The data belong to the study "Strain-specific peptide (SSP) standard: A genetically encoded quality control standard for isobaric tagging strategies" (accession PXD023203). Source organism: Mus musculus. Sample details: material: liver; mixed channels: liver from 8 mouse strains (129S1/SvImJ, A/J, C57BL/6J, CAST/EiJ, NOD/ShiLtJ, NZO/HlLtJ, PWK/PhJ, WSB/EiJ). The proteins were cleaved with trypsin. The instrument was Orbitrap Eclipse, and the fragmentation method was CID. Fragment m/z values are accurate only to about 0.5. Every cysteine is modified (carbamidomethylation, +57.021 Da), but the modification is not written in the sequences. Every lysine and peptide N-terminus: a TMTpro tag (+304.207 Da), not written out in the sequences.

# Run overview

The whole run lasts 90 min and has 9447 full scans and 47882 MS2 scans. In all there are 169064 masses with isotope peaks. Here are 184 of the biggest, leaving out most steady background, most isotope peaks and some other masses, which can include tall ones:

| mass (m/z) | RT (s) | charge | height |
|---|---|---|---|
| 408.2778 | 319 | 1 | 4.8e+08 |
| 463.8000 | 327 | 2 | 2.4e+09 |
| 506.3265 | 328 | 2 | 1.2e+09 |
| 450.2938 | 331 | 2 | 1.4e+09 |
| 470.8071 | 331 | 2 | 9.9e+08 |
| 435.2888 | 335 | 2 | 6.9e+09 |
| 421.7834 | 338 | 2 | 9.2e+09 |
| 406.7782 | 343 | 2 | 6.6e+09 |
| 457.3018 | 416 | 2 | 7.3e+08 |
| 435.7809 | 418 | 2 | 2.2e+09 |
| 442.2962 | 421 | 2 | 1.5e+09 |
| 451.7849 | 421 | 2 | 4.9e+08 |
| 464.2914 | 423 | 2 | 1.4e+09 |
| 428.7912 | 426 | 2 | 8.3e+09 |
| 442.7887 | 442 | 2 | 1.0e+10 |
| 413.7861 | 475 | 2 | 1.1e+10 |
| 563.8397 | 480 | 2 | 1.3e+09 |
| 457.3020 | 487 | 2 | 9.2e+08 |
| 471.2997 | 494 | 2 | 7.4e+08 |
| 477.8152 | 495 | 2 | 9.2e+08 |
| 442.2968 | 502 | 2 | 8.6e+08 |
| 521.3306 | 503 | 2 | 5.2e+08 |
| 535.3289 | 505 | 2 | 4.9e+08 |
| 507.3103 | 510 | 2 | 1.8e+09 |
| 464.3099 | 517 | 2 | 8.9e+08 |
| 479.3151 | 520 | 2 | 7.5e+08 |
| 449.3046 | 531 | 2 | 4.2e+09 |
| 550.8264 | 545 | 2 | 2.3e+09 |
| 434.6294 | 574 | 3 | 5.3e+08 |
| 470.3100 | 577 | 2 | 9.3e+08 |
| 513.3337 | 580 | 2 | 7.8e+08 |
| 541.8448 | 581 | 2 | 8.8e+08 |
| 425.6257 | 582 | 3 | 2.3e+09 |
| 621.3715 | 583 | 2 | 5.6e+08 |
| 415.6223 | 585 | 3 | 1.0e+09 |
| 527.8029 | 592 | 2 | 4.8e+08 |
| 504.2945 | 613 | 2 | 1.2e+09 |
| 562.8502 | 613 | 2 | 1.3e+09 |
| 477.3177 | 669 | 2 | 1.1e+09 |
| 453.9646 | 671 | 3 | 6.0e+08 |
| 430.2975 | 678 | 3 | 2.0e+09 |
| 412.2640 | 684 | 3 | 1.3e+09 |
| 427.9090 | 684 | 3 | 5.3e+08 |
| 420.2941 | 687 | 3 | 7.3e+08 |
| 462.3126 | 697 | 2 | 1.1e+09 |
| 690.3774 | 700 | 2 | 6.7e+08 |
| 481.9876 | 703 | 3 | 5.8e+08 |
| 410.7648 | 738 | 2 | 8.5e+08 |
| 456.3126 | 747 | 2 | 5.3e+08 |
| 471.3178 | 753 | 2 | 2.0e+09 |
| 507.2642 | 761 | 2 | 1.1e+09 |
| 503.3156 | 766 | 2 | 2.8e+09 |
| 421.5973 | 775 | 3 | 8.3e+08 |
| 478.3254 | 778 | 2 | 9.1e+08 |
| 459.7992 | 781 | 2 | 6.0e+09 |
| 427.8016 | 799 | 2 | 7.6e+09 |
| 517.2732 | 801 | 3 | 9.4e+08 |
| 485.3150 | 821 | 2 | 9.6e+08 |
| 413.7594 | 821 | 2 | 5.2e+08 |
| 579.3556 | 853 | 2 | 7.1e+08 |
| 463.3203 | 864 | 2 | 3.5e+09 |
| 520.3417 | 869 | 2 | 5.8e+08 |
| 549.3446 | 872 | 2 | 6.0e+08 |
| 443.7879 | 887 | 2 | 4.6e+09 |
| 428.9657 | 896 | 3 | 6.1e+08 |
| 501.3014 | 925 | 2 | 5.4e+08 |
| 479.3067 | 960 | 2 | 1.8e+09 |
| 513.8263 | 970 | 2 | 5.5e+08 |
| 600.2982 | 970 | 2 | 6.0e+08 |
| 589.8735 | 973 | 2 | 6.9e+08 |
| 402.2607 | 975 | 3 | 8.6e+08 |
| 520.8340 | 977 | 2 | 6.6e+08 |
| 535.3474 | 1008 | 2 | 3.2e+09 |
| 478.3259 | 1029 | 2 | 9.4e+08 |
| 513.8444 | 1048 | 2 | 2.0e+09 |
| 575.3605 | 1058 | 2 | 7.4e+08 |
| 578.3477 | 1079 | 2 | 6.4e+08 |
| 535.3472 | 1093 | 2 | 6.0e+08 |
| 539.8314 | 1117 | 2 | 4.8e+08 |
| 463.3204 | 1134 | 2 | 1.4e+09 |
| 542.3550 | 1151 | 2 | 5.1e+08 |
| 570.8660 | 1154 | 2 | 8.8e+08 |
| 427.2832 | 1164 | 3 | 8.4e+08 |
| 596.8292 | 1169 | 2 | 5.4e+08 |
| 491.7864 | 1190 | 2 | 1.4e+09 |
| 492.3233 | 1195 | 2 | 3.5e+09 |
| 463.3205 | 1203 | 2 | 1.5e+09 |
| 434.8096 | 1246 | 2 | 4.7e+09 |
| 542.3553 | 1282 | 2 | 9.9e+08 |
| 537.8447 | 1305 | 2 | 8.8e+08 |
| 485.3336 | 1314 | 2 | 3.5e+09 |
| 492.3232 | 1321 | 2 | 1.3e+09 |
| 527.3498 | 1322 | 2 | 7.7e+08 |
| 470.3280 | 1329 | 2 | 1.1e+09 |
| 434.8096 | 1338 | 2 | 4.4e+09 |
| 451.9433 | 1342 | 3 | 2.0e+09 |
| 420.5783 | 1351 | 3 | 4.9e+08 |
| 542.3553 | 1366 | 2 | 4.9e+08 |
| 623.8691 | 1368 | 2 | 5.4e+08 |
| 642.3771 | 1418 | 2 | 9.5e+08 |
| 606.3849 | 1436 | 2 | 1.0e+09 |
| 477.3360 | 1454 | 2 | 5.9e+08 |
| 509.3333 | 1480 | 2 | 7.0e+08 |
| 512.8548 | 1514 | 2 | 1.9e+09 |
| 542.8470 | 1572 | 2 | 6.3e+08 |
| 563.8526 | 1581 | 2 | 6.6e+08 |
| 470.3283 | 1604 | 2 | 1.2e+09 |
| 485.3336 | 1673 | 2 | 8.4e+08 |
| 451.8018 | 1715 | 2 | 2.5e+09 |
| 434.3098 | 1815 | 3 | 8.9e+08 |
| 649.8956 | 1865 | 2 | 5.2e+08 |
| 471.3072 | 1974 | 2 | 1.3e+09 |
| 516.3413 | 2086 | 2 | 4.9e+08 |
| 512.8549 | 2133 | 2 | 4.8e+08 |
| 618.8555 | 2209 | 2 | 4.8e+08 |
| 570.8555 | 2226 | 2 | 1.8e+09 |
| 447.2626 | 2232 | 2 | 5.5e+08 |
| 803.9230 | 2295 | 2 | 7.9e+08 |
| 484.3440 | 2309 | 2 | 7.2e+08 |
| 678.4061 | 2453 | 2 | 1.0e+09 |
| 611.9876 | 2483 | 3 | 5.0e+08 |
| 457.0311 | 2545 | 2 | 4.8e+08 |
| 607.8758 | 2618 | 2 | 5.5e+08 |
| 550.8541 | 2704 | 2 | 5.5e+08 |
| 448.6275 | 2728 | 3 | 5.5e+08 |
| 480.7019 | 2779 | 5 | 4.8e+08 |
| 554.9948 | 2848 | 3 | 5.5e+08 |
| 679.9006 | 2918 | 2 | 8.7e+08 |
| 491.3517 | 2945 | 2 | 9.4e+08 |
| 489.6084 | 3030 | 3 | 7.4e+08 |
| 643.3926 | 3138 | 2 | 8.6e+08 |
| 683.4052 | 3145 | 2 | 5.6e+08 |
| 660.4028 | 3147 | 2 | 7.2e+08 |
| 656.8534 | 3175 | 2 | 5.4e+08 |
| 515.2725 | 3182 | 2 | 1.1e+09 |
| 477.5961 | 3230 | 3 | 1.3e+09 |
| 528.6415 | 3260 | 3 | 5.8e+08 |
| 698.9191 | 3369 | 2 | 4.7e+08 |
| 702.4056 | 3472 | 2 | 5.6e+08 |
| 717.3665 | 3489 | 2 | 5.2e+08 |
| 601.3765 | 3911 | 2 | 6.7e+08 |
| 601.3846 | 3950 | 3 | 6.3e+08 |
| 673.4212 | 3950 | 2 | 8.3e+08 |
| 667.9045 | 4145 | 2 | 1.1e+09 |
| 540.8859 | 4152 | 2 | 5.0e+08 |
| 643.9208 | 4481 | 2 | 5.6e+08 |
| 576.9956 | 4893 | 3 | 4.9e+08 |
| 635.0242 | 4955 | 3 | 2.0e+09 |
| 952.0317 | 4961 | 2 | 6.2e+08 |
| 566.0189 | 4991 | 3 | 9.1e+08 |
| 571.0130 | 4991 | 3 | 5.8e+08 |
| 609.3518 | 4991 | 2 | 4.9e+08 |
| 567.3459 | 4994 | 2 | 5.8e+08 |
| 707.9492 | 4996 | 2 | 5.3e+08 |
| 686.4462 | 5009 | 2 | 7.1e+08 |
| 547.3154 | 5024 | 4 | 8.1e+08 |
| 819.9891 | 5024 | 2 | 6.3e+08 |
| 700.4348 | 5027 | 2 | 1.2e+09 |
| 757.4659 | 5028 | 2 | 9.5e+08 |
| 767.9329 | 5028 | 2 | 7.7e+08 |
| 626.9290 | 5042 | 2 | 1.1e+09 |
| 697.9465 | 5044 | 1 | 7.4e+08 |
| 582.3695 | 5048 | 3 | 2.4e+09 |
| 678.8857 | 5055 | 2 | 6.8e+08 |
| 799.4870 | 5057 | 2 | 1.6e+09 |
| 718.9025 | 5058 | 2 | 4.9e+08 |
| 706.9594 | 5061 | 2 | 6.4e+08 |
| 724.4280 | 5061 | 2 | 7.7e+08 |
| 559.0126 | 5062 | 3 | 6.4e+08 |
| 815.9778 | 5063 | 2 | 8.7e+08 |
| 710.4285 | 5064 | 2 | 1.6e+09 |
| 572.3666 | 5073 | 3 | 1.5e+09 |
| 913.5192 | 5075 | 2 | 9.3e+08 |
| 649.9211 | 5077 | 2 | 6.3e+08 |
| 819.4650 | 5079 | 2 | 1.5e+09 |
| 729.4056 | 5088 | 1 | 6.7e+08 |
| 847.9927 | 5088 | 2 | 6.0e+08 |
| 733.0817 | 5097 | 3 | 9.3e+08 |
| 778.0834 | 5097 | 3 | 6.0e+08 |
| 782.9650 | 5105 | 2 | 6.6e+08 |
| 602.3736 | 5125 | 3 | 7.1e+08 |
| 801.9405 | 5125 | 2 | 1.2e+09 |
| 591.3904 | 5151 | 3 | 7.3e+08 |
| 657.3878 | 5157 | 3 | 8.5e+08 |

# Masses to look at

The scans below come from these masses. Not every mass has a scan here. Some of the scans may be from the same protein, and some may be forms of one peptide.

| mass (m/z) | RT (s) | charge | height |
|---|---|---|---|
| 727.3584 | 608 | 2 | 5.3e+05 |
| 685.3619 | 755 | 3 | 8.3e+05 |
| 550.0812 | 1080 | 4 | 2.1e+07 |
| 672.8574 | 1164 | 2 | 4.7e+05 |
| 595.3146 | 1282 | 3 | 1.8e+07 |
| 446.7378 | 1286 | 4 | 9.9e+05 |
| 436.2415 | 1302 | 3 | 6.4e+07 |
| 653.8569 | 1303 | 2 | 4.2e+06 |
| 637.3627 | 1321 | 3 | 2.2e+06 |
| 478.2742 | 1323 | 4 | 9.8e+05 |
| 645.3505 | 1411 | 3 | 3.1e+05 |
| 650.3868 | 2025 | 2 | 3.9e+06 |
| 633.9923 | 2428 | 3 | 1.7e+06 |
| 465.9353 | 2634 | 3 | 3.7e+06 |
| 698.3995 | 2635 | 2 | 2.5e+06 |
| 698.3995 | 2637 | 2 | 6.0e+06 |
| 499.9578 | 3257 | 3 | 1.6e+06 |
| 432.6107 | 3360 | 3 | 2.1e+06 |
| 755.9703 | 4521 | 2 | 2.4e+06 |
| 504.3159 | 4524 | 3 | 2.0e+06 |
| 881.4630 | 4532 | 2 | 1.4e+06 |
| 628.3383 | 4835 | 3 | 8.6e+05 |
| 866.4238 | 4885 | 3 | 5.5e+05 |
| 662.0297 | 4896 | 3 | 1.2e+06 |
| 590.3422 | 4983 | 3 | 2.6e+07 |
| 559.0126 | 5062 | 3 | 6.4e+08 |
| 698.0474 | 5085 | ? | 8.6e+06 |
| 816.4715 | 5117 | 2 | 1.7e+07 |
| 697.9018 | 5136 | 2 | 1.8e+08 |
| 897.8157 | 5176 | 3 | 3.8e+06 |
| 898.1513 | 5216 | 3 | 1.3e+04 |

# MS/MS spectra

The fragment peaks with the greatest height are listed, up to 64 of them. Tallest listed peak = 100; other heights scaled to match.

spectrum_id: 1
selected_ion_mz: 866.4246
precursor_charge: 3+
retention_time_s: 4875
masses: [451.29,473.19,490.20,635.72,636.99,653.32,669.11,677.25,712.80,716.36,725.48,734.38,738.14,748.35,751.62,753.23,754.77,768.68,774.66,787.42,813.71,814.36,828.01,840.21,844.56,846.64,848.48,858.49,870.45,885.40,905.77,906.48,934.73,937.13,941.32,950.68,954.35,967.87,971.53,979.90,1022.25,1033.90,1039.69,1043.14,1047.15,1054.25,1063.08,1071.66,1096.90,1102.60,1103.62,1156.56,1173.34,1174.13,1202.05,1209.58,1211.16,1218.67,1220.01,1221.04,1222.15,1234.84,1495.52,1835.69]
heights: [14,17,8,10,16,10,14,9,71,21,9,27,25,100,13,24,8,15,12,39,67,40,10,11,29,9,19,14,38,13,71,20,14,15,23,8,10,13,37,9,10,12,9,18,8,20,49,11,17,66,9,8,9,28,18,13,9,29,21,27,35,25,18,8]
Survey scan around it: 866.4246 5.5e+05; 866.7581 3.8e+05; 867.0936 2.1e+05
What each peak is: y(6) (716.36) | y(7) +A (787.42) | y(8) +A (858.49) | y(9) +L (971.53) | y(10) +M (1102.60) | y(14)++ (753.23) | y(17) +ESS[Formyl] (1835.69) | b(9)++ (677.25) | b(10)++ +A (712.80) | b(11) +A (1495.52) | b(11)++ (748.35) | b(12)++ +M (813.71) | b(13)++ +L (870.45) | b(14)++ +A (905.77) | b(15)++ +A (941.32) | b(17)++ +QD (1063.08) | a(4) (734.38) | y(4) or b(2)-H2O (473.19) | y(19)++ or b(17)-H2O++ (1054.25) | y(10) 13C (1103.62)
Call: ADRDESS[Formyl]PYAAMLAAQDVAQR (confidence 0.60); alternatively ADRDES[Formyl]SPYAAMLAAQDVAQR (confidence 0.30); alternatively anything else (confidence 0.10)

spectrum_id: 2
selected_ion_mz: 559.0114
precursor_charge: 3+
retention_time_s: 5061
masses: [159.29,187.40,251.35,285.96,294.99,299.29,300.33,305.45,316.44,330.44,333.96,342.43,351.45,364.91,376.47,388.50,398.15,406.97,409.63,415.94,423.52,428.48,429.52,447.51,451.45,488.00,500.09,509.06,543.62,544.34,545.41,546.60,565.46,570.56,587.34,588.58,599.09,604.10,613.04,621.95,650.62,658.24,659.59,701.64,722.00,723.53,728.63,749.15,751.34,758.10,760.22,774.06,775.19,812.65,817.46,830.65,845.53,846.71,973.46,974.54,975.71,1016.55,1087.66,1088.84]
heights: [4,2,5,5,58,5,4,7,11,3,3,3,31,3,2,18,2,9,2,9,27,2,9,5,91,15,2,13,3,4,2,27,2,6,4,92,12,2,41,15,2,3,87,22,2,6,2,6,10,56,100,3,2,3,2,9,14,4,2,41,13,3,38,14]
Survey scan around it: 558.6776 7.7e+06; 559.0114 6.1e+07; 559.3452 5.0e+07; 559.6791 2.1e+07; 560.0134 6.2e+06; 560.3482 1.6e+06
What each peak is: y(1) +K (451.45) | y(2) +H (588.58) | y(2)++ (294.99) | y(3) +L (701.64) | y(3)++ (351.45) | y(4) +E (830.65) | y(4)++ (415.94) | y(5) +W (1016.55) | y(5)++ (509.06) | y(8)++ +AVL (650.62) | b(1) +A (376.47) | b(2) +A (447.51) | b(3) +V (546.60) | b(4) +L (659.59) | b(4)++ (330.44) | b(5) +W (845.53) | b(5)++ (423.52) | b(6) +E (974.54) | b(6)++ (488.00) | b(7) +L (1087.66) | b(8)++ +H (613.04) | y(2)-H2O (570.56) | y(4)-H2O (812.65) | y(4)-H2O++ (406.97) | b(2)-H2O (429.52) | b(8)-H2O++ (604.10) | imm(W) (159.29) | b(5) 13C (846.71) | b(6) 13C (975.71) | b(7) 13C (1088.84)
Call: AAVLWELHK (confidence 0.99)

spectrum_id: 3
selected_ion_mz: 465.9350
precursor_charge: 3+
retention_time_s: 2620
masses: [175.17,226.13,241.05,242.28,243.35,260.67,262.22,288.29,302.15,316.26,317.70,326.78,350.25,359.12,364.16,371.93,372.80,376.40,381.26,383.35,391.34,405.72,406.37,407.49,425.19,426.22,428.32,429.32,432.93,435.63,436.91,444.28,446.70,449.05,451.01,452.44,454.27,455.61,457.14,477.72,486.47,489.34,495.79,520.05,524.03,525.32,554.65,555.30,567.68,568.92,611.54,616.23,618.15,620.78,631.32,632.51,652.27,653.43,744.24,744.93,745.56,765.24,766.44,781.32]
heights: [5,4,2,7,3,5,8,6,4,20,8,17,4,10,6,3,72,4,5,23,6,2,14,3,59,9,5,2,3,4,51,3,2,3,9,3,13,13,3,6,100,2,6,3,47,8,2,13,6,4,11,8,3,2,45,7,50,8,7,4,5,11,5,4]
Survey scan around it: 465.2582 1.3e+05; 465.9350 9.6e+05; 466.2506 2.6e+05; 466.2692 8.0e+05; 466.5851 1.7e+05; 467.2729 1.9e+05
What each peak is: y(1) +R (175.17) | y(2) +S (262.22) | y(3) +Y (425.19) | y(4) +V (524.03) | y(5) +Q (652.27) | y(5)++ (326.78) | y(6) +I (765.24) | y(6)++ (383.35) | b(1) +T (406.37) | b(3) +PQ (631.32) | b(3)++ (316.26) | b(4)++ +I (372.80) | b(5)++ +Q (436.91) | b(6)++ +V (486.47) | b(8)++ +YS (611.54) | b(1) 13C (407.49) | y(3) 13C (426.22) | b(3) 13C (632.51) | y(5) 13C (653.43) | y(6) 13C (766.44)
Call: TPQIQVYSR (confidence 0.99)

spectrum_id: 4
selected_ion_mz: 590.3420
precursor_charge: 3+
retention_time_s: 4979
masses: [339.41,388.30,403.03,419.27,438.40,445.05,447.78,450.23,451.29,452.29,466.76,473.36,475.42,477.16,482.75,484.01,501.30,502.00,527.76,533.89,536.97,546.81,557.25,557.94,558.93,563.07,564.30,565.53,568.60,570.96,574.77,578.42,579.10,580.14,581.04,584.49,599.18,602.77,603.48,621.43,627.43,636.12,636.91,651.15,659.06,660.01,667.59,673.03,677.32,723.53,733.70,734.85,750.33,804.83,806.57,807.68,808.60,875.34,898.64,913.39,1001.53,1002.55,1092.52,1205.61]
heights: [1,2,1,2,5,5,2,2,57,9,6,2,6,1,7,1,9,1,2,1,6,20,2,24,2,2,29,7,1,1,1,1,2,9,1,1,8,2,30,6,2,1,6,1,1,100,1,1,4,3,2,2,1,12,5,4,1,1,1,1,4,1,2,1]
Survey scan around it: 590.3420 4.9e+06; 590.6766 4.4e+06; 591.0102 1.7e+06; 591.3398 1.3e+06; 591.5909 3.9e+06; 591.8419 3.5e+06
What each peak is: y(1) +K (451.29) | y(2) +I (564.30) | y(3) +L (677.32) | b(5)++ (438.40) | b(6)++ +G (466.76) | b(7) +C (1092.52) | b(7)++ (546.81) | b(8)++ +L (603.48) | b(9)++ +I (660.01) | y(1) 13C (452.29)
Call: IQEEAGCLIK (confidence 0.99)

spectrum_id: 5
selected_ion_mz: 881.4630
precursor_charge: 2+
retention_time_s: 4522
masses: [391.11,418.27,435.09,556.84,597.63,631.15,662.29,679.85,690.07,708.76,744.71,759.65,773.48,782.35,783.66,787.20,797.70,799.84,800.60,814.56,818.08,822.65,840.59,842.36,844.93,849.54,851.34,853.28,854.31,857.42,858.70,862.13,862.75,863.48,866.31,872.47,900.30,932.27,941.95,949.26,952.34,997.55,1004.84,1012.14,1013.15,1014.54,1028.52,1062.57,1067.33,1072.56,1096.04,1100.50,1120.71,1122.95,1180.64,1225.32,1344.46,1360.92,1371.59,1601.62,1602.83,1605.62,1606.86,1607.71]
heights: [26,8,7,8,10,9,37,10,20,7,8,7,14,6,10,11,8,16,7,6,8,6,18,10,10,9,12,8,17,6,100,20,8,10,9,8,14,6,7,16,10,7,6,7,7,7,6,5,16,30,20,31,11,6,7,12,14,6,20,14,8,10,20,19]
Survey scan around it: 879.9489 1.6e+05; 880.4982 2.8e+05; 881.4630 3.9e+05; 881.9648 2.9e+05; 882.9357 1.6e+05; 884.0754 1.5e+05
What each peak is: y(3) +S[Formyl]TR (391.11) | y(6) +PSD (690.07) | y(8) +PI (900.30) | y(10) +VT (1100.50) | y(12) +ED (1344.46) | b(1) +I (418.27) | b(3) +ED (662.29) | b(5) +VT (862.13) | b(7) +PI (1072.56) | b(10) +PSD (1371.59) | precursor-H2O++ (872.47)
Call: IEDVTPIPSDS[Formyl]TR (confidence 0.20); alternatively IEDVTPIPSDST[Formyl]R (confidence 0.15); alternatively anything else (confidence 0.65)

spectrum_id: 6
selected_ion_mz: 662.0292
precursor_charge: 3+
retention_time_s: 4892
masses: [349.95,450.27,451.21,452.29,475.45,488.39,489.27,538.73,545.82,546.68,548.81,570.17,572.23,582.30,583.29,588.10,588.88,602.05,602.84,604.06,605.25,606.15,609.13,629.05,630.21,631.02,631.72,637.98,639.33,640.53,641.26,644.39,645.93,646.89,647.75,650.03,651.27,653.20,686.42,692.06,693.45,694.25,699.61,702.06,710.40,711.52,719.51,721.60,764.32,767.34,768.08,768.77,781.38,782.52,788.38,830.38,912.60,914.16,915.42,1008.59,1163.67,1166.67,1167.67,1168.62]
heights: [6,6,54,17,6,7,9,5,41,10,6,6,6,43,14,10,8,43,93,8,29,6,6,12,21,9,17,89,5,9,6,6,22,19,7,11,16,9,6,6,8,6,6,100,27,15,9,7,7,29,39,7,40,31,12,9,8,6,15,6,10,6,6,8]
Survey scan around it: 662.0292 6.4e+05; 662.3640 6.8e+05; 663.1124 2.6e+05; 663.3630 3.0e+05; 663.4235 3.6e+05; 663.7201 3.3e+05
What each peak is: y(1) +K (451.21) | y(2) +M (582.30) | y(3) +Q (710.40) | y(4) +A (781.38) | y(6) +NI (1008.59) | b(2) +QH (570.17) | b(3) +A (641.26) | b(7)++ (545.82) | b(8)++ +I (602.05) | b(9)++ +A (637.98) | b(10)++ +Q (702.06) | b(11)++ +M (767.34) | y(4)-NH3 (764.32) | b(9)-H2O++ (629.05) | y(1) 13C (452.29) | y(2) 13C (583.29) | y(3) 13C (711.52)
Call: QHAGMFNIAQMK (confidence 0.99)

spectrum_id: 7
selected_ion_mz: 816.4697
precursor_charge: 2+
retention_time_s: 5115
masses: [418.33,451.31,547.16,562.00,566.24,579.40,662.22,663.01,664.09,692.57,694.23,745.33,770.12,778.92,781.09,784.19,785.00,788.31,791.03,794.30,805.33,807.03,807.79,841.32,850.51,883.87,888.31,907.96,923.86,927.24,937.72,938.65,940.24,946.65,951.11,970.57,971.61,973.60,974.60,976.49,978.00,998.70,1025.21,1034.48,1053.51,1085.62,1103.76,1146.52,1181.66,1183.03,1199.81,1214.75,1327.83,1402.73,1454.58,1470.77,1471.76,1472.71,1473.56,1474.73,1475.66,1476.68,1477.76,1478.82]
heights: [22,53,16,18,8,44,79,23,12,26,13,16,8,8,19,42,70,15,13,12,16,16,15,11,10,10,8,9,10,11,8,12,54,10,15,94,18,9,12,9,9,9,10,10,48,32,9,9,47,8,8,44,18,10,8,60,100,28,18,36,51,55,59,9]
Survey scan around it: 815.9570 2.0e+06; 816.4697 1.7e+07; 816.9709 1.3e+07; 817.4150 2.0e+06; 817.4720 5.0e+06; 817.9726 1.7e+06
What each peak is: y(1) +K (451.31) | y(2) +Q (579.40) | y(3) +I (692.57) | y(5) +FM (970.57) | y(6) +D (1085.62) | y(7) +E (1214.75) | b(1) +L (418.33) | b(6) (1053.51) | b(7) +Q (1181.66) | y(5) 13C (971.61)
Call: LEDFMIQK (confidence 0.99)

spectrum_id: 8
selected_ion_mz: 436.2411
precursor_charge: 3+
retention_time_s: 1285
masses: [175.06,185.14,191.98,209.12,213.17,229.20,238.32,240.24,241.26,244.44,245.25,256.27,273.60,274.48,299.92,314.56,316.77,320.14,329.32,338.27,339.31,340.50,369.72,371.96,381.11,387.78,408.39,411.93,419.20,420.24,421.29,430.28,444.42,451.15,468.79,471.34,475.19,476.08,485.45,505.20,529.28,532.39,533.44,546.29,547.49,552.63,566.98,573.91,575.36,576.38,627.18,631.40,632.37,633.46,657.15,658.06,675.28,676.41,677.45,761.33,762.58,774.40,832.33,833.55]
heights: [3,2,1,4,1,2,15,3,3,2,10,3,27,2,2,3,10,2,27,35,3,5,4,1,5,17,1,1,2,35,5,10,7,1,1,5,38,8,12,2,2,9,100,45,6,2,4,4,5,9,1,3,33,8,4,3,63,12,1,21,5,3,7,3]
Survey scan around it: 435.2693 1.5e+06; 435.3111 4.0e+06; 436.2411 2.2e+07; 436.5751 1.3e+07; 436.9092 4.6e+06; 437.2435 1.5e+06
What each peak is: y(1) +R (175.06) | y(3) +HY (475.19) | y(3)++ (238.32) | y(4) +A (546.29) | y(4)++ (273.60) | y(5) +E (675.28) | y(6) +V (774.40) | y(6)++ (387.78) | y(7)++ +I (444.42) | b(1) +D (420.24) | b(2) +I (533.44) | b(3) +V (632.37) | b(3)++ (316.77) | b(4) +E (761.33) | b(6)++ +AH (485.45) | b(7)++ +Y (566.98) | y(2)-H2O (320.14) | y(5)-H2O++ (329.32) | y(5)++ or y(2) (338.27) | precursor-H2O+++ (430.28) | b(1) 13C (421.29) | y(3) 13C (476.08) | b(3) 13C (633.46) | y(5) 13C (676.41)
Call: DIVEAHYR (confidence 0.99)

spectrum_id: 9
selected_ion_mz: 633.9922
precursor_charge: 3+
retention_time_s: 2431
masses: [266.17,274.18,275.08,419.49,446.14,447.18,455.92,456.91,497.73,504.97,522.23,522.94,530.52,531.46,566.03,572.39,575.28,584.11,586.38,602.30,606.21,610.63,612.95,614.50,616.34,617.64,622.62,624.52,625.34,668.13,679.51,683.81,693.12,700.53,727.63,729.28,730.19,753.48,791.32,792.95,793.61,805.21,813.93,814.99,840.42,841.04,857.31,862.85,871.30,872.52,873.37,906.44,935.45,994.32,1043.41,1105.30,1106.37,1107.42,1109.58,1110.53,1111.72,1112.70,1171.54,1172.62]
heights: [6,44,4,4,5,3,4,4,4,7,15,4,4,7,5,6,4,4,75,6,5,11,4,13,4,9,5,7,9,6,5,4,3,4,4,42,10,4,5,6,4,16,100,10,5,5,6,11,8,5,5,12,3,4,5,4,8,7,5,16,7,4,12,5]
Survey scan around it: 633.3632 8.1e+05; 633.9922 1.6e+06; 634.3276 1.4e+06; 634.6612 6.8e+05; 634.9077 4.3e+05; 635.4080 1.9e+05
What each peak is: y(2) +VR (274.18) | y(4) +GD (446.14) | y(5) +E (575.28) | y(7) +PG (729.28) | y(8) +Q (857.31) | y(9) +H (994.32) | y(9)++ (497.73) | b(5) (906.44) | b(6) +H (1043.41) | b(6)++ (522.23) | b(7) +Q (1171.54) | b(7)++ (586.38) | b(12)++ (813.93) | b(12)-H2O++ or b(12)-NH3++ (805.21) | y(7) 13C (730.19) | b(7) 13C (1172.62)
Call: TSWNIHQPGEGDVR (confidence 0.99)

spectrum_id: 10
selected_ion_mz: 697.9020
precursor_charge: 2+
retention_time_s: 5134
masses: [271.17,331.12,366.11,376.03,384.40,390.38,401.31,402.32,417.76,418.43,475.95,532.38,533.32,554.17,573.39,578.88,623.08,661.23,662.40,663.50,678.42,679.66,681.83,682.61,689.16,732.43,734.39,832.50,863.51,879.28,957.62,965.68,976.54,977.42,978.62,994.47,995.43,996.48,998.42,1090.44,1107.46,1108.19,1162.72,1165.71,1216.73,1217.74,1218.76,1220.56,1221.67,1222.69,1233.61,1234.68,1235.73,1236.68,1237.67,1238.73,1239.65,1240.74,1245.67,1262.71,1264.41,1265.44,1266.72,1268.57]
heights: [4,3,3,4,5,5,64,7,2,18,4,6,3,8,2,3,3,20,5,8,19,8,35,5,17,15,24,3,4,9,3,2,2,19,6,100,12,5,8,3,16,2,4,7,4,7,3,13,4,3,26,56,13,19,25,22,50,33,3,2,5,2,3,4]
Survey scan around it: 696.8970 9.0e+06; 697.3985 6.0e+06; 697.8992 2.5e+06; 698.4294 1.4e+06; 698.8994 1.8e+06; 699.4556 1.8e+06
What each peak is: y(3) +LLR (401.31) | y(5) +FD (663.50) | y(6) +A (734.39) | y(7) +E (863.51) | y(8) +N (977.42) | b(1) +I (418.43) | b(2) +N (532.38) | b(3) +E (661.23) | b(4) +A (732.43) | b(5) +F (879.28) | b(6) +D (994.47) | b(7) +L (1107.46) | b(8) +L (1220.56) | y(2)-NH3 (271.17) | b(6)-H2O (976.54) | b(7)-NH3 (1090.44) | a(1) (390.38) | precursor-H2O++ (689.16) | y(3) 13C (402.32) | b(3) 13C (662.40) | b(6) 13C (995.43) | b(8) 13C (1221.67)
Call: INEAFDLLR (confidence 0.99)

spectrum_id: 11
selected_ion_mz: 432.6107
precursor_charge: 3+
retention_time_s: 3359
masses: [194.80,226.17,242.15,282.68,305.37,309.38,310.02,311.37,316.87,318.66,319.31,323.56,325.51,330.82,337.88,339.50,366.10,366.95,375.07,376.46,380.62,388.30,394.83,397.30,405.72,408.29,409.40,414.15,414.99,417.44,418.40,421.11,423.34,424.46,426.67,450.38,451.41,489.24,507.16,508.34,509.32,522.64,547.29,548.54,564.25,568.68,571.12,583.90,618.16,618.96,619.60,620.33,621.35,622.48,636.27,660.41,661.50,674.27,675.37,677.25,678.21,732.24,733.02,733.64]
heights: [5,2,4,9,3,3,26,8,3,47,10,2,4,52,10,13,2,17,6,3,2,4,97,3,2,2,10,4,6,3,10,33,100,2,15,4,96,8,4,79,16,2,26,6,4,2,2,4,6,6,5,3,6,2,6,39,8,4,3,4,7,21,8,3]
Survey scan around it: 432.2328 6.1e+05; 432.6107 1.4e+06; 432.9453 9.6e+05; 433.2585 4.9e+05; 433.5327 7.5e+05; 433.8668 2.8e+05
What each peak is: y(1) +K (451.41) | y(2) +G (508.34) | y(3) +I (621.35) | y(3)++ (311.37) | y(4)++ +G (339.50) | b(1) +I (418.40) | b(2) +E (547.29) | b(5)++ +AGI (394.83) | b(6)++ +G (423.34) | precursor-H2O+++ (426.67) | y(2) 13C (509.32) | y(3) 13C (622.48)
Call: IEAGIGK (confidence 0.99)

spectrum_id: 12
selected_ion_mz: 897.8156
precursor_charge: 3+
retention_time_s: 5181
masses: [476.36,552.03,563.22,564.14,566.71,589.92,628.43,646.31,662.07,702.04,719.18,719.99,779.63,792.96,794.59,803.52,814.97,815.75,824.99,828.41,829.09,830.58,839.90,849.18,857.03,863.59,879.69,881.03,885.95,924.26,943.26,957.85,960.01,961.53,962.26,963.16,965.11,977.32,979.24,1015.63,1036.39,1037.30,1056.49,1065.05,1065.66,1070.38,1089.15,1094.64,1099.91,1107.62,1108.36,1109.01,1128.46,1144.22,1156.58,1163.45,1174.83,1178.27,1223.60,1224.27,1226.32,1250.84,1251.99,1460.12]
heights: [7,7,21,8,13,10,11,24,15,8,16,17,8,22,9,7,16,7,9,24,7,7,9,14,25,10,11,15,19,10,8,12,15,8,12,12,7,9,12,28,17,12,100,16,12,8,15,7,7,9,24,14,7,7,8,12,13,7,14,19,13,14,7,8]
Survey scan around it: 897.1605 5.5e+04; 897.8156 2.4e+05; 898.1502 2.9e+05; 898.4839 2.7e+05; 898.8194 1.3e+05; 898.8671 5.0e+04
What each peak is: y(4) (476.36) | y(5) +S (563.22) | y(6) +V (662.07) | y(9) +SET (979.24) | y(10) +G (1036.39) | y(11) +A (1107.62) | y(15)++ (814.97) | b(5) (863.59) | b(11)++ (792.96) | b(12)++ +A (828.41) | b(13)++ +G (857.03) | b(15)++ +SE (965.11) | b(16)++ +T (1015.63) | b(17)++ +V (1065.05) | b(18)++ +S (1108.36) | y(9)-H2O (961.53) | b(17)-H2O++ (1056.49) | y(5) 13C (564.14) | y(10) 13C (1037.30)
Call: NLVMTSLNLFFAGSETVSSTLR (confidence 0.90)

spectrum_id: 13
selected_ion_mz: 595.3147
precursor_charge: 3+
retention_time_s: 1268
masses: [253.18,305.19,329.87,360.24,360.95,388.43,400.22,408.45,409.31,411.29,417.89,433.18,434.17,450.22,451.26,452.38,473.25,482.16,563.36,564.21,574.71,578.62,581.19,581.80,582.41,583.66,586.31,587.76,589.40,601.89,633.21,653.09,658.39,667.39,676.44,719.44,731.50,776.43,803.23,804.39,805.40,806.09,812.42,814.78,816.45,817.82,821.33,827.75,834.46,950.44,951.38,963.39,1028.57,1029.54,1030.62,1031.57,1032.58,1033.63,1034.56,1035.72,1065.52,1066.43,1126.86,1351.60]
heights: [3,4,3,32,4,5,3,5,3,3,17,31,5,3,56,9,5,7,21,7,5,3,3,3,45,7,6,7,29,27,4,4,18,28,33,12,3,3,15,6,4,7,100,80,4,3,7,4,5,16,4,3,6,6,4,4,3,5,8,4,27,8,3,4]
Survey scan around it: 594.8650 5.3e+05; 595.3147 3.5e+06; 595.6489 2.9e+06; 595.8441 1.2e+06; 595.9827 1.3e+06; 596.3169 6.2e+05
What each peak is: y(1) +K (451.26) | y(2) +M (582.41) | y(3) +H (719.44) | y(3)++ (360.24) | y(4) +D (834.46) | y(4)++ (417.89) | y(5) +E (963.39) | y(5)++ (482.16) | y(8) +PQY (1351.60) | y(8)++ (676.44) | b(1) +Q (433.18) | b(3) +PQ (658.39) | b(4) +Y (821.33) | b(4)++ (411.29) | b(5) +E (950.44) | b(6) +D (1065.52) | b(7)++ +H (601.89) | b(8)++ +M (667.39) | y(4)-H2O (816.45) | y(5)-H2O++ (473.25) | precursor-H2O+++ (589.40) | b(1) 13C (434.17) | y(1) 13C (452.38) | b(5) 13C (951.38) | b(6) 13C (1066.43)
Call: QPQYEDHMK (confidence 0.99)

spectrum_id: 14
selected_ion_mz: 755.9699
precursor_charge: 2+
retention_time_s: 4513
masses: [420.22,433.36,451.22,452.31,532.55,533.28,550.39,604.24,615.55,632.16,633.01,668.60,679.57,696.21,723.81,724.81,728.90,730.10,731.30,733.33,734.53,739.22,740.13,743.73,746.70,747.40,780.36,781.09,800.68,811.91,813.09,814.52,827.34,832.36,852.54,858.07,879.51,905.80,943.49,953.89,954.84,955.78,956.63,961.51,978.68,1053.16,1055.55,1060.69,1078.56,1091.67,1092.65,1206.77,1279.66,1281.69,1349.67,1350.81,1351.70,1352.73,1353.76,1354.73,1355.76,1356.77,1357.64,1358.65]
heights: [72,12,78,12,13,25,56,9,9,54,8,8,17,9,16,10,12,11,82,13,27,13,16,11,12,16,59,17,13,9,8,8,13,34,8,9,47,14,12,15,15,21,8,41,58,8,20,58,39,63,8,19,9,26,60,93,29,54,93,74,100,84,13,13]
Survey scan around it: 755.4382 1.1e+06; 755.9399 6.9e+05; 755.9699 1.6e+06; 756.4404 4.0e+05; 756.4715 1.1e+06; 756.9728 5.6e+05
What each peak is: y(1) +K (451.22) | y(2) +V (550.39) | y(3) +E (679.57) | y(4) +T (780.36) | y(5) +V (879.51) | y(6) +V (978.68) | y(7) +I (1091.67) | b(1) +D (420.22) | b(2) +I (533.28) | b(3) +V (632.16) | b(4) +V (731.30) | b(5) +T (832.36) | b(6) +E (961.51) | b(7) +V (1060.69) | y(1)-H2O (433.36) | b(5)-H2O (814.52) | b(6)-H2O (943.49) | a(3) (604.24) | y(1) 13C (452.31) | b(3) 13C (633.01) | y(7) 13C (1092.65)
Call: DIVVTEVK (confidence 0.99)

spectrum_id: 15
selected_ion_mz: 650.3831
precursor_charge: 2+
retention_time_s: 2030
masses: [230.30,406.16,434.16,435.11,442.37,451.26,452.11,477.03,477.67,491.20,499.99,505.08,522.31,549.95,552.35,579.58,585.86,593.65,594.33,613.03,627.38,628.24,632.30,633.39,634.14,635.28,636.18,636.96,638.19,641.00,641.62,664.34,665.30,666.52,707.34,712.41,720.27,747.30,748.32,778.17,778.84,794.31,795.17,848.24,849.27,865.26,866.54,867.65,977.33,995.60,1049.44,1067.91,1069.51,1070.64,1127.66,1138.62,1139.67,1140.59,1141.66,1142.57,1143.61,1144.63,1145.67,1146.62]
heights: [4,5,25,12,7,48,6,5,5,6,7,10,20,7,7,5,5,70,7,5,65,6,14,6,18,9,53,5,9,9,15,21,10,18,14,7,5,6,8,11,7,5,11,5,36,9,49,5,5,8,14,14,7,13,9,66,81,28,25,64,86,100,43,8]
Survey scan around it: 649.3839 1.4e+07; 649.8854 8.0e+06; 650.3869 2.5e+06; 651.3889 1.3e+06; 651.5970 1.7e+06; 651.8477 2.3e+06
What each peak is: y(1) +K (451.26) | y(2) +A (522.31) | y(4) +AA (664.34) | y(6) +AM (866.54) | b(1) +T[Formyl] (434.16) | b(3) +AM (636.18) | b(4) +A (707.34) | b(6) +AA (849.27) | a(1) (406.16) | precursor-H2O++ (641.62) | y(1) 13C (452.11) | y(4) 13C (665.30) | y(6) 13C (867.65)
Call: T[Formyl]AMAAAK (confidence 0.90)

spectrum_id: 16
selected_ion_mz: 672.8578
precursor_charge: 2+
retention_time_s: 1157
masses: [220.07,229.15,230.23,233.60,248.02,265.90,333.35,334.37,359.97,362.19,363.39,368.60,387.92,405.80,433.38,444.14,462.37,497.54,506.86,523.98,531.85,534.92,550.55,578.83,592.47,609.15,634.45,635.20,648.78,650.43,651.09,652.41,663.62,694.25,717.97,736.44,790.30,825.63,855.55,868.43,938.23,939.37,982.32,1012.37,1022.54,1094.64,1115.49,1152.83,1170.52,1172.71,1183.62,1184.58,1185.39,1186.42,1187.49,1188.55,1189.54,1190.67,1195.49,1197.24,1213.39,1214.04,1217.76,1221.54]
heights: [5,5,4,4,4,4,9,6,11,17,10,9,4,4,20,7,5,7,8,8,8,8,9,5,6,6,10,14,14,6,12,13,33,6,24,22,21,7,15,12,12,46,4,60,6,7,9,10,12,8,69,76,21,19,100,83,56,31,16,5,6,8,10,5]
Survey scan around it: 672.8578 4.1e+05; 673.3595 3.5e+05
What each peak is: y(3) +SAR (333.35) | y(4) +E (462.37) | y(5) +F (609.15) | y(8) +SAT (868.43) | y(9) +A (939.37) | b(4) (635.20) | b(5) +T (736.44) | b(7) +FE (1012.37) | b(9) +SA (1170.52) | y(2)-NH3 (229.15) | y(4)-H2O (444.14) | precursor-H2O++ (663.62)
Call: TASATFESAR (confidence 0.99)

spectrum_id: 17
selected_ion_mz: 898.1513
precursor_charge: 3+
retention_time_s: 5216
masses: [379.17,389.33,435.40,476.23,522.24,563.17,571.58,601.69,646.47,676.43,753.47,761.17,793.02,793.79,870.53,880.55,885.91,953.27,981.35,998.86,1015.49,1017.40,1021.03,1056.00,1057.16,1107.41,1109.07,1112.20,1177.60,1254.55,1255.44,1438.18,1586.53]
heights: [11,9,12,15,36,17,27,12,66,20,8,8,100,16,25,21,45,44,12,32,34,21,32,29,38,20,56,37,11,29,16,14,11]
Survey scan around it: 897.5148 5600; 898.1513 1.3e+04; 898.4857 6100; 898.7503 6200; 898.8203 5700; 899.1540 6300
What each peak is: y(3) +TLR (389.33) | y(4) +S (476.23) | y(5) +S (563.17) | y(11) (1107.41) | y(12) +F (1254.55) | b(8) (1177.60) | b(11)++ +LFF (793.02) | b(16)++ (1015.49) | b(18)++ +VS (1109.07) | b(17)-H2O++ (1056.00) | y(12) 13C (1255.44)
Call: NLVMTSLNLFFAGSETVSSTLR at M+1 (confidence 0.90)

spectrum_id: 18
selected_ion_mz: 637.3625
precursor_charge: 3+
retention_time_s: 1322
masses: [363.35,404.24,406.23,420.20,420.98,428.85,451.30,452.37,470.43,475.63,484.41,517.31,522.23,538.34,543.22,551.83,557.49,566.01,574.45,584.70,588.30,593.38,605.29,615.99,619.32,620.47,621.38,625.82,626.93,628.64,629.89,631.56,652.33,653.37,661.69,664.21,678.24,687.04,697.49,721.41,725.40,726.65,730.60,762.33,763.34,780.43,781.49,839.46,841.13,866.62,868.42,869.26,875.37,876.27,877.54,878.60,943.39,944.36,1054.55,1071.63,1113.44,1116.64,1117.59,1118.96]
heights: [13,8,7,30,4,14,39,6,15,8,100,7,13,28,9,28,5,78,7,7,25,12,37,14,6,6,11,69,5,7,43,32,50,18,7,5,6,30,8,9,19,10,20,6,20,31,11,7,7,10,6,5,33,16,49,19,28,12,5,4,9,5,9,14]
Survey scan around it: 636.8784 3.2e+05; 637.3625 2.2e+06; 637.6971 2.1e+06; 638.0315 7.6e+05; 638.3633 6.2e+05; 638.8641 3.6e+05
What each peak is: y(1) +K (451.30) | y(2) +S (538.34) | y(3) +N (652.33) | y(4) +Q (780.43) | y(5) +Y (943.39) | y(6) +Q (1071.63) | y(7)++ +N (593.38) | y(9)++ +AH (697.49) | b(1) +V (404.24) | b(2) +I (517.31) | b(3) +A (588.30) | b(4) +H (725.40) | b(4)++ (363.35) | b(5) +N (839.46) | b(5)++ (420.20) | b(6)++ +Q (484.41) | b(7)++ +Y (566.01) | b(8)++ +Q (629.89) | b(9)++ +N (687.04) | b(10)++ +S (730.60) | y(4)-H2O (762.33) | y(4)-NH3 (763.34) | b(10)-H2O++ (721.41) | precursor-H2O+++ (631.56) | y(1) 13C (452.37) | y(3) 13C (653.37) | y(4) 13C (781.49) | y(5) 13C (944.36)
Call: VIAHNQYQNSK (confidence 0.99)

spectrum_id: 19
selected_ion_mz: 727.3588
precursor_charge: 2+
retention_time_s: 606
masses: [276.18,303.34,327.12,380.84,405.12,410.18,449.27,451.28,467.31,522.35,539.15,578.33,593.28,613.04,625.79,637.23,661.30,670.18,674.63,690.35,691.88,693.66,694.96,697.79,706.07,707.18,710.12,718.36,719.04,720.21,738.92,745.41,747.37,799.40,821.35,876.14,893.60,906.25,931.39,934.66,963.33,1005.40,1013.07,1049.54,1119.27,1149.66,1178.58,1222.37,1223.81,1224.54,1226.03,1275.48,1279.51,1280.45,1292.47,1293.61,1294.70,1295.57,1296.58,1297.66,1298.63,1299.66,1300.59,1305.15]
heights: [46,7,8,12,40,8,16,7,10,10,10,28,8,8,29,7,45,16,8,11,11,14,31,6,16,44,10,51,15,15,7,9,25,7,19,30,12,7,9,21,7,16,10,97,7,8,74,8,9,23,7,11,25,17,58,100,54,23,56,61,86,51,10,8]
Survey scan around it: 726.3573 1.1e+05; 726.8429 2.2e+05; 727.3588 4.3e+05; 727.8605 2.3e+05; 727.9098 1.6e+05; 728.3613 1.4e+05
What each peak is: y(2) +TR (276.18) | y(3) +E (405.12) | y(6) +NLD (747.37) | y(7) +E (876.14) | y(8) +E (1005.40) | b(2) +GS (449.27) | b(3) +E (578.33) | b(4) +E (707.18) | b(5) +N (821.35) | b(6) +L (934.66) | b(7) +D (1049.54) | b(8) +E (1178.58) | b(9) +T (1279.51) | precursor-H2O++ (718.36) | b(9) 13C (1280.45)
Call: GSEENLDETR (confidence 0.99)

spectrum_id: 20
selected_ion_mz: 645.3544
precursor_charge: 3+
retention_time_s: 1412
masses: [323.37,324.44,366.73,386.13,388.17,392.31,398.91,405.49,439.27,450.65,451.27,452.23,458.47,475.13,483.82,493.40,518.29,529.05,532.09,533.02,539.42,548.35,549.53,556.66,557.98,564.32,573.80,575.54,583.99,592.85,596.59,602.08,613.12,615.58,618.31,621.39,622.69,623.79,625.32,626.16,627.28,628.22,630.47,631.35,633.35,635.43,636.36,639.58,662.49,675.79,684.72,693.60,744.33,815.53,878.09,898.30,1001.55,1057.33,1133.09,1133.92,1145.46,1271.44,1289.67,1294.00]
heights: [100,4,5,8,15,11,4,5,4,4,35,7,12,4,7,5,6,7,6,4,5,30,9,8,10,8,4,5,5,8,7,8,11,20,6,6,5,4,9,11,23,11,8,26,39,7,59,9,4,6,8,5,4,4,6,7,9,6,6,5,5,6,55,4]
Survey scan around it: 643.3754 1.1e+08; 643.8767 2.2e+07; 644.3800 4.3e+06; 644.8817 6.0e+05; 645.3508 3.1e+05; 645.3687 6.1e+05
What each peak is: y(1) +K (451.27) | y(2) +P (548.35) | y(3)++ +P (323.37) | y(4)++ +S (366.73) | b(1) +S (392.31) | b(5) (744.33) | b(6) +A (815.53) | b(8) +GE (1001.55) | b(10) +GS (1145.46) | b(11)++ +G (602.08) | b(12) +S (1289.67) | y(7)-H2O++ (458.47) | b(10)-H2O++ (564.32) | b(11)-H2O++ (592.85) | b(12)-H2O++ (636.36) | a(3) (518.29) | precursor-H2O+++ (639.58) | y(1) 13C (452.23) | y(2) 13C (549.53)
Call: SPGTPAGEGSGSPPK (confidence 0.95)

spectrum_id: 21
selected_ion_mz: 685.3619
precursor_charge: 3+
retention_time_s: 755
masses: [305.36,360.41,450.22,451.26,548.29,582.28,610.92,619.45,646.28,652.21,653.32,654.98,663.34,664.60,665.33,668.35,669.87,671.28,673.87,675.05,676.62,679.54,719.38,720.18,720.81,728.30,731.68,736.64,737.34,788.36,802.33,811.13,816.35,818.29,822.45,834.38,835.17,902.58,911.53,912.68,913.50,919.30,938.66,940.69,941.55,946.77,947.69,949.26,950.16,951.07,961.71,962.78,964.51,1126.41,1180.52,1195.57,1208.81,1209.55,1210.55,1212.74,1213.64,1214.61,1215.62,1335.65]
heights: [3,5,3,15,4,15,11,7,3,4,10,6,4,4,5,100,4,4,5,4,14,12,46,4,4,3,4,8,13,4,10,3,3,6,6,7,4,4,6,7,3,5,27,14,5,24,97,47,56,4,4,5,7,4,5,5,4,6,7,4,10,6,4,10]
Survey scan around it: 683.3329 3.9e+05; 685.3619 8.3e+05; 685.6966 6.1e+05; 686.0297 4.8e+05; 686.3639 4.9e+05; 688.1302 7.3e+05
Relative to scan 13, the neutral mass is about 270.14 Da heavier. Shared peaks include scan 13's y(1), y(2), y(3), y(4) and y(8)++. Shifted by that mass, divided by the ion's charge: scan 13's b(6) to 1335.65 (b(8) here), b(7)++ to 737.34 (b(9)++ here), b(8)++ to 802.33 (b(10)++ here).
What each peak is: y(1) +K (451.26) | y(2) +M (582.28) | y(3) +H (719.38) | y(4) +D (834.38) | y(6) +YE (1126.41) | y(8)++ +PQ (676.62) | y(10)++ +RQ (818.29) | b(7)++ (610.92) | b(8) +D (1335.65) | b(8)++ (668.35) | b(9)++ +H (737.34) | b(10)++ +M (802.33) | y(4)-H2O (816.35) | precursor-H2O+++ (679.54) | y(3) 13C (720.18)
Call: NRQPQYEDHMK (confidence 0.99)

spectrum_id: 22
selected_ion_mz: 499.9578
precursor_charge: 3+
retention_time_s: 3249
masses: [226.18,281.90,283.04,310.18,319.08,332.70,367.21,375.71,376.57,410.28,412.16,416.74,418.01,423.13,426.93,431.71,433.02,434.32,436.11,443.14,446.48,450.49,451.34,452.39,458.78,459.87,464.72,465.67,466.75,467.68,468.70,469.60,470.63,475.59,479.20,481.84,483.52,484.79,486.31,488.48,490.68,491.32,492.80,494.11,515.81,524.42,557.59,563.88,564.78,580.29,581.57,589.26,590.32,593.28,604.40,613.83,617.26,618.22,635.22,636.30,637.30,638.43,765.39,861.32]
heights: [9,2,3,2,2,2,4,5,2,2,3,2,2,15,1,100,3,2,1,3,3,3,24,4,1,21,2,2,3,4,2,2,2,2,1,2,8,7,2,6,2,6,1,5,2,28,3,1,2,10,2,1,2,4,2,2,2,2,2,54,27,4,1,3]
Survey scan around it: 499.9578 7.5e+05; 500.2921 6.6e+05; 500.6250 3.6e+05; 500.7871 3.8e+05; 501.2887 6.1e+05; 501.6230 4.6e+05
What each peak is: y(1) +K (451.34) | y(1)++ (226.18) | y(2) +E (580.29) | y(3) +G (637.30) | b(3) +MSL (636.30) | b(4)++ +P (367.21) | b(6)++ +QG (459.87) | b(7)++ +E (524.42) | y(5)++ or b(5)++ (431.71) | y(1) 13C (452.39) | y(3) 13C (638.43)
Call: MSLPQGEK (confidence 0.99)

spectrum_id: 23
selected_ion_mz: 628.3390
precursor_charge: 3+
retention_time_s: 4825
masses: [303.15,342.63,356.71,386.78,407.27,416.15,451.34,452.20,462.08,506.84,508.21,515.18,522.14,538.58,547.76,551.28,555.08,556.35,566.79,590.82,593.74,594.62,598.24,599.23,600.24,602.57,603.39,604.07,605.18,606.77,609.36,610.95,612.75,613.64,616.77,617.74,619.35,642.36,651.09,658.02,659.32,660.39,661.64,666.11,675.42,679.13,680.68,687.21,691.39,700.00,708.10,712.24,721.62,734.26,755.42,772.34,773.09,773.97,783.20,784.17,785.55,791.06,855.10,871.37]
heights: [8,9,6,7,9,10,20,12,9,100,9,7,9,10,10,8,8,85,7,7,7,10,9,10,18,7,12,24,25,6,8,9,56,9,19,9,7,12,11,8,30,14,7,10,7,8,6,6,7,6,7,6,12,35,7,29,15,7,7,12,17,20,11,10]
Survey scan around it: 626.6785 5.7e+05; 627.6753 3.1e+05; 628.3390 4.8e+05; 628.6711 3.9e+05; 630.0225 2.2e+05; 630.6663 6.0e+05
What each peak is: y(2) +QR (303.15) | y(3) +I (416.15) | y(5) +NE (659.32) | y(6) +I (772.34) | y(6)++ (386.78) | y(7) +V (871.37) | b(3) +M[Oxidation]PY (712.24) | b(6)++ +TQA (506.84) | b(7)++ +V (556.35) | b(8)++ +I (612.75) | b(10)++ +NE (734.26) | b(11)++ +I (791.06) | b(12)++ +Q (855.10) | y(5) 13C (660.39)
Call: M[Oxidation]PYTQAVINEIQR (confidence 0.90)

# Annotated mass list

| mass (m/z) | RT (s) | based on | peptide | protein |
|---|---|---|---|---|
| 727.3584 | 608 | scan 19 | GSEENLDETR | Add1 |
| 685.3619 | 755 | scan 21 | NRQPQYEDHMK | Cyp2a12 |
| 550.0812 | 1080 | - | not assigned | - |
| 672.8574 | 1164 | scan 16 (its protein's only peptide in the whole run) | TASATFESAR | Slc39a11 (rests on one peptide) |
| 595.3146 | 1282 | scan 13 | QPQYEDHMK | Cyp2a12 |
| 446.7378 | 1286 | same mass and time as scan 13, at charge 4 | QPQYEDHMK | Cyp2a12 |
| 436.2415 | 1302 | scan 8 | DIVEAHYR | Glul |
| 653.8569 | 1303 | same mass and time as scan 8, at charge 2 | DIVEAHYR | Glul |
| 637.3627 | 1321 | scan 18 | VIAHNQYQNSK | Mthfs |
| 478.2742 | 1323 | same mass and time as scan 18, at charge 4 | VIAHNQYQNSK | Mthfs |
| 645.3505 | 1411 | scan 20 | SPGTPAGEGSGSPPK | Add1 |
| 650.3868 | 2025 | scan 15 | T[Formyl]AMAAAK | Rpl24 |
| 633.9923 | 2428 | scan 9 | TSWNIHQPGEGDVR | Mthfs |
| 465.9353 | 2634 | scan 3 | TPQIQVYSR | B2m |
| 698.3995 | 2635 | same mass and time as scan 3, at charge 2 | TPQIQVYSR | B2m |
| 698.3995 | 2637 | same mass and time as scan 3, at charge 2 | TPQIQVYSR | B2m |
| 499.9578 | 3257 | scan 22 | MSLPQGEK | Glul |
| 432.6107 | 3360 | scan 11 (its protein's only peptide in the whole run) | IEAGIGK | Arhgap5 (rests on one peptide) |
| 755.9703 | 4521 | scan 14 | DIVVTEVK | Mocs1 |
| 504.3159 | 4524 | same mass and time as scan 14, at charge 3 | DIVVTEVK | Mocs1 |
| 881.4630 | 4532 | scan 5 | IEDVTPIPSDS[Formyl]TR (only a guess) | Rps14, if the peptide is right |
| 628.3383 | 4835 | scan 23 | M[Oxidation]PYTQAVINEIQR | Cyp2a12 |
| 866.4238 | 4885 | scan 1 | ADRDESS[Formyl]PYAAMLAAQDVAQR (site uncertain) | Rps14 |
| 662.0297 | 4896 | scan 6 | QHAGMFNIAQMK | Mocs1 |
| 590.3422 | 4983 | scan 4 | IQEEAGCLIK | Cyp2a12 |
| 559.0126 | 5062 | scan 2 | AAVLWELHK | Adh1 |
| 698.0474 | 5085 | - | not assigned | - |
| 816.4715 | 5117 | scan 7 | LEDFMIQK | Cyp2a12 |
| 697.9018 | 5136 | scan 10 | INEAFDLLR | Adh1 |
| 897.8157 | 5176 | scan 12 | NLVMTSLNLFFAGSETVSSTLR | Cyp2a12 |
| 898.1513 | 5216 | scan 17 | NLVMTSLNLFFAGSETVSSTLR at M+1 | Cyp2a12 |

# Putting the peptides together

- Scans 2 and 10: 2 peptides of Alcohol dehydrogenase 1 (Adh1, P00329). These scans cover residues 12-20 and 356-364 of its 375 residues.
- Scans 4, 7, 12, 13, 17, 21 and 23: 6 peptides of Cytochrome P450 2A12 (Cyp2a12, P56593). These scans cover residues 148-157, 243-250, 288-309 and 336-359 of its 492 residues.
- Scans 6 and 14: 2 peptides of Molybdenum cofactor biosynthesis protein 1 (Mocs1, Q5RKZ7). These scans cover residues 365-376 and 614-621 of its 636 residues.
- Scans 8 and 22: 2 peptides of Glutamine synthetase (Glul, P15105). These scans cover residues 18-25 and 174-181 of its 373 residues.
- Scans 9 and 18: 2 peptides of 5-formyltetrahydrofolate cyclo-ligase (Mthfs, Q9D110). These scans cover residues 40-50 and 107-120 of its 203 residues.
- Scans 19 and 20: 2 peptides of Alpha-adducin (Add1, Q9QYC0). These scans cover residues 355-369 and 585-594 of its 735 residues.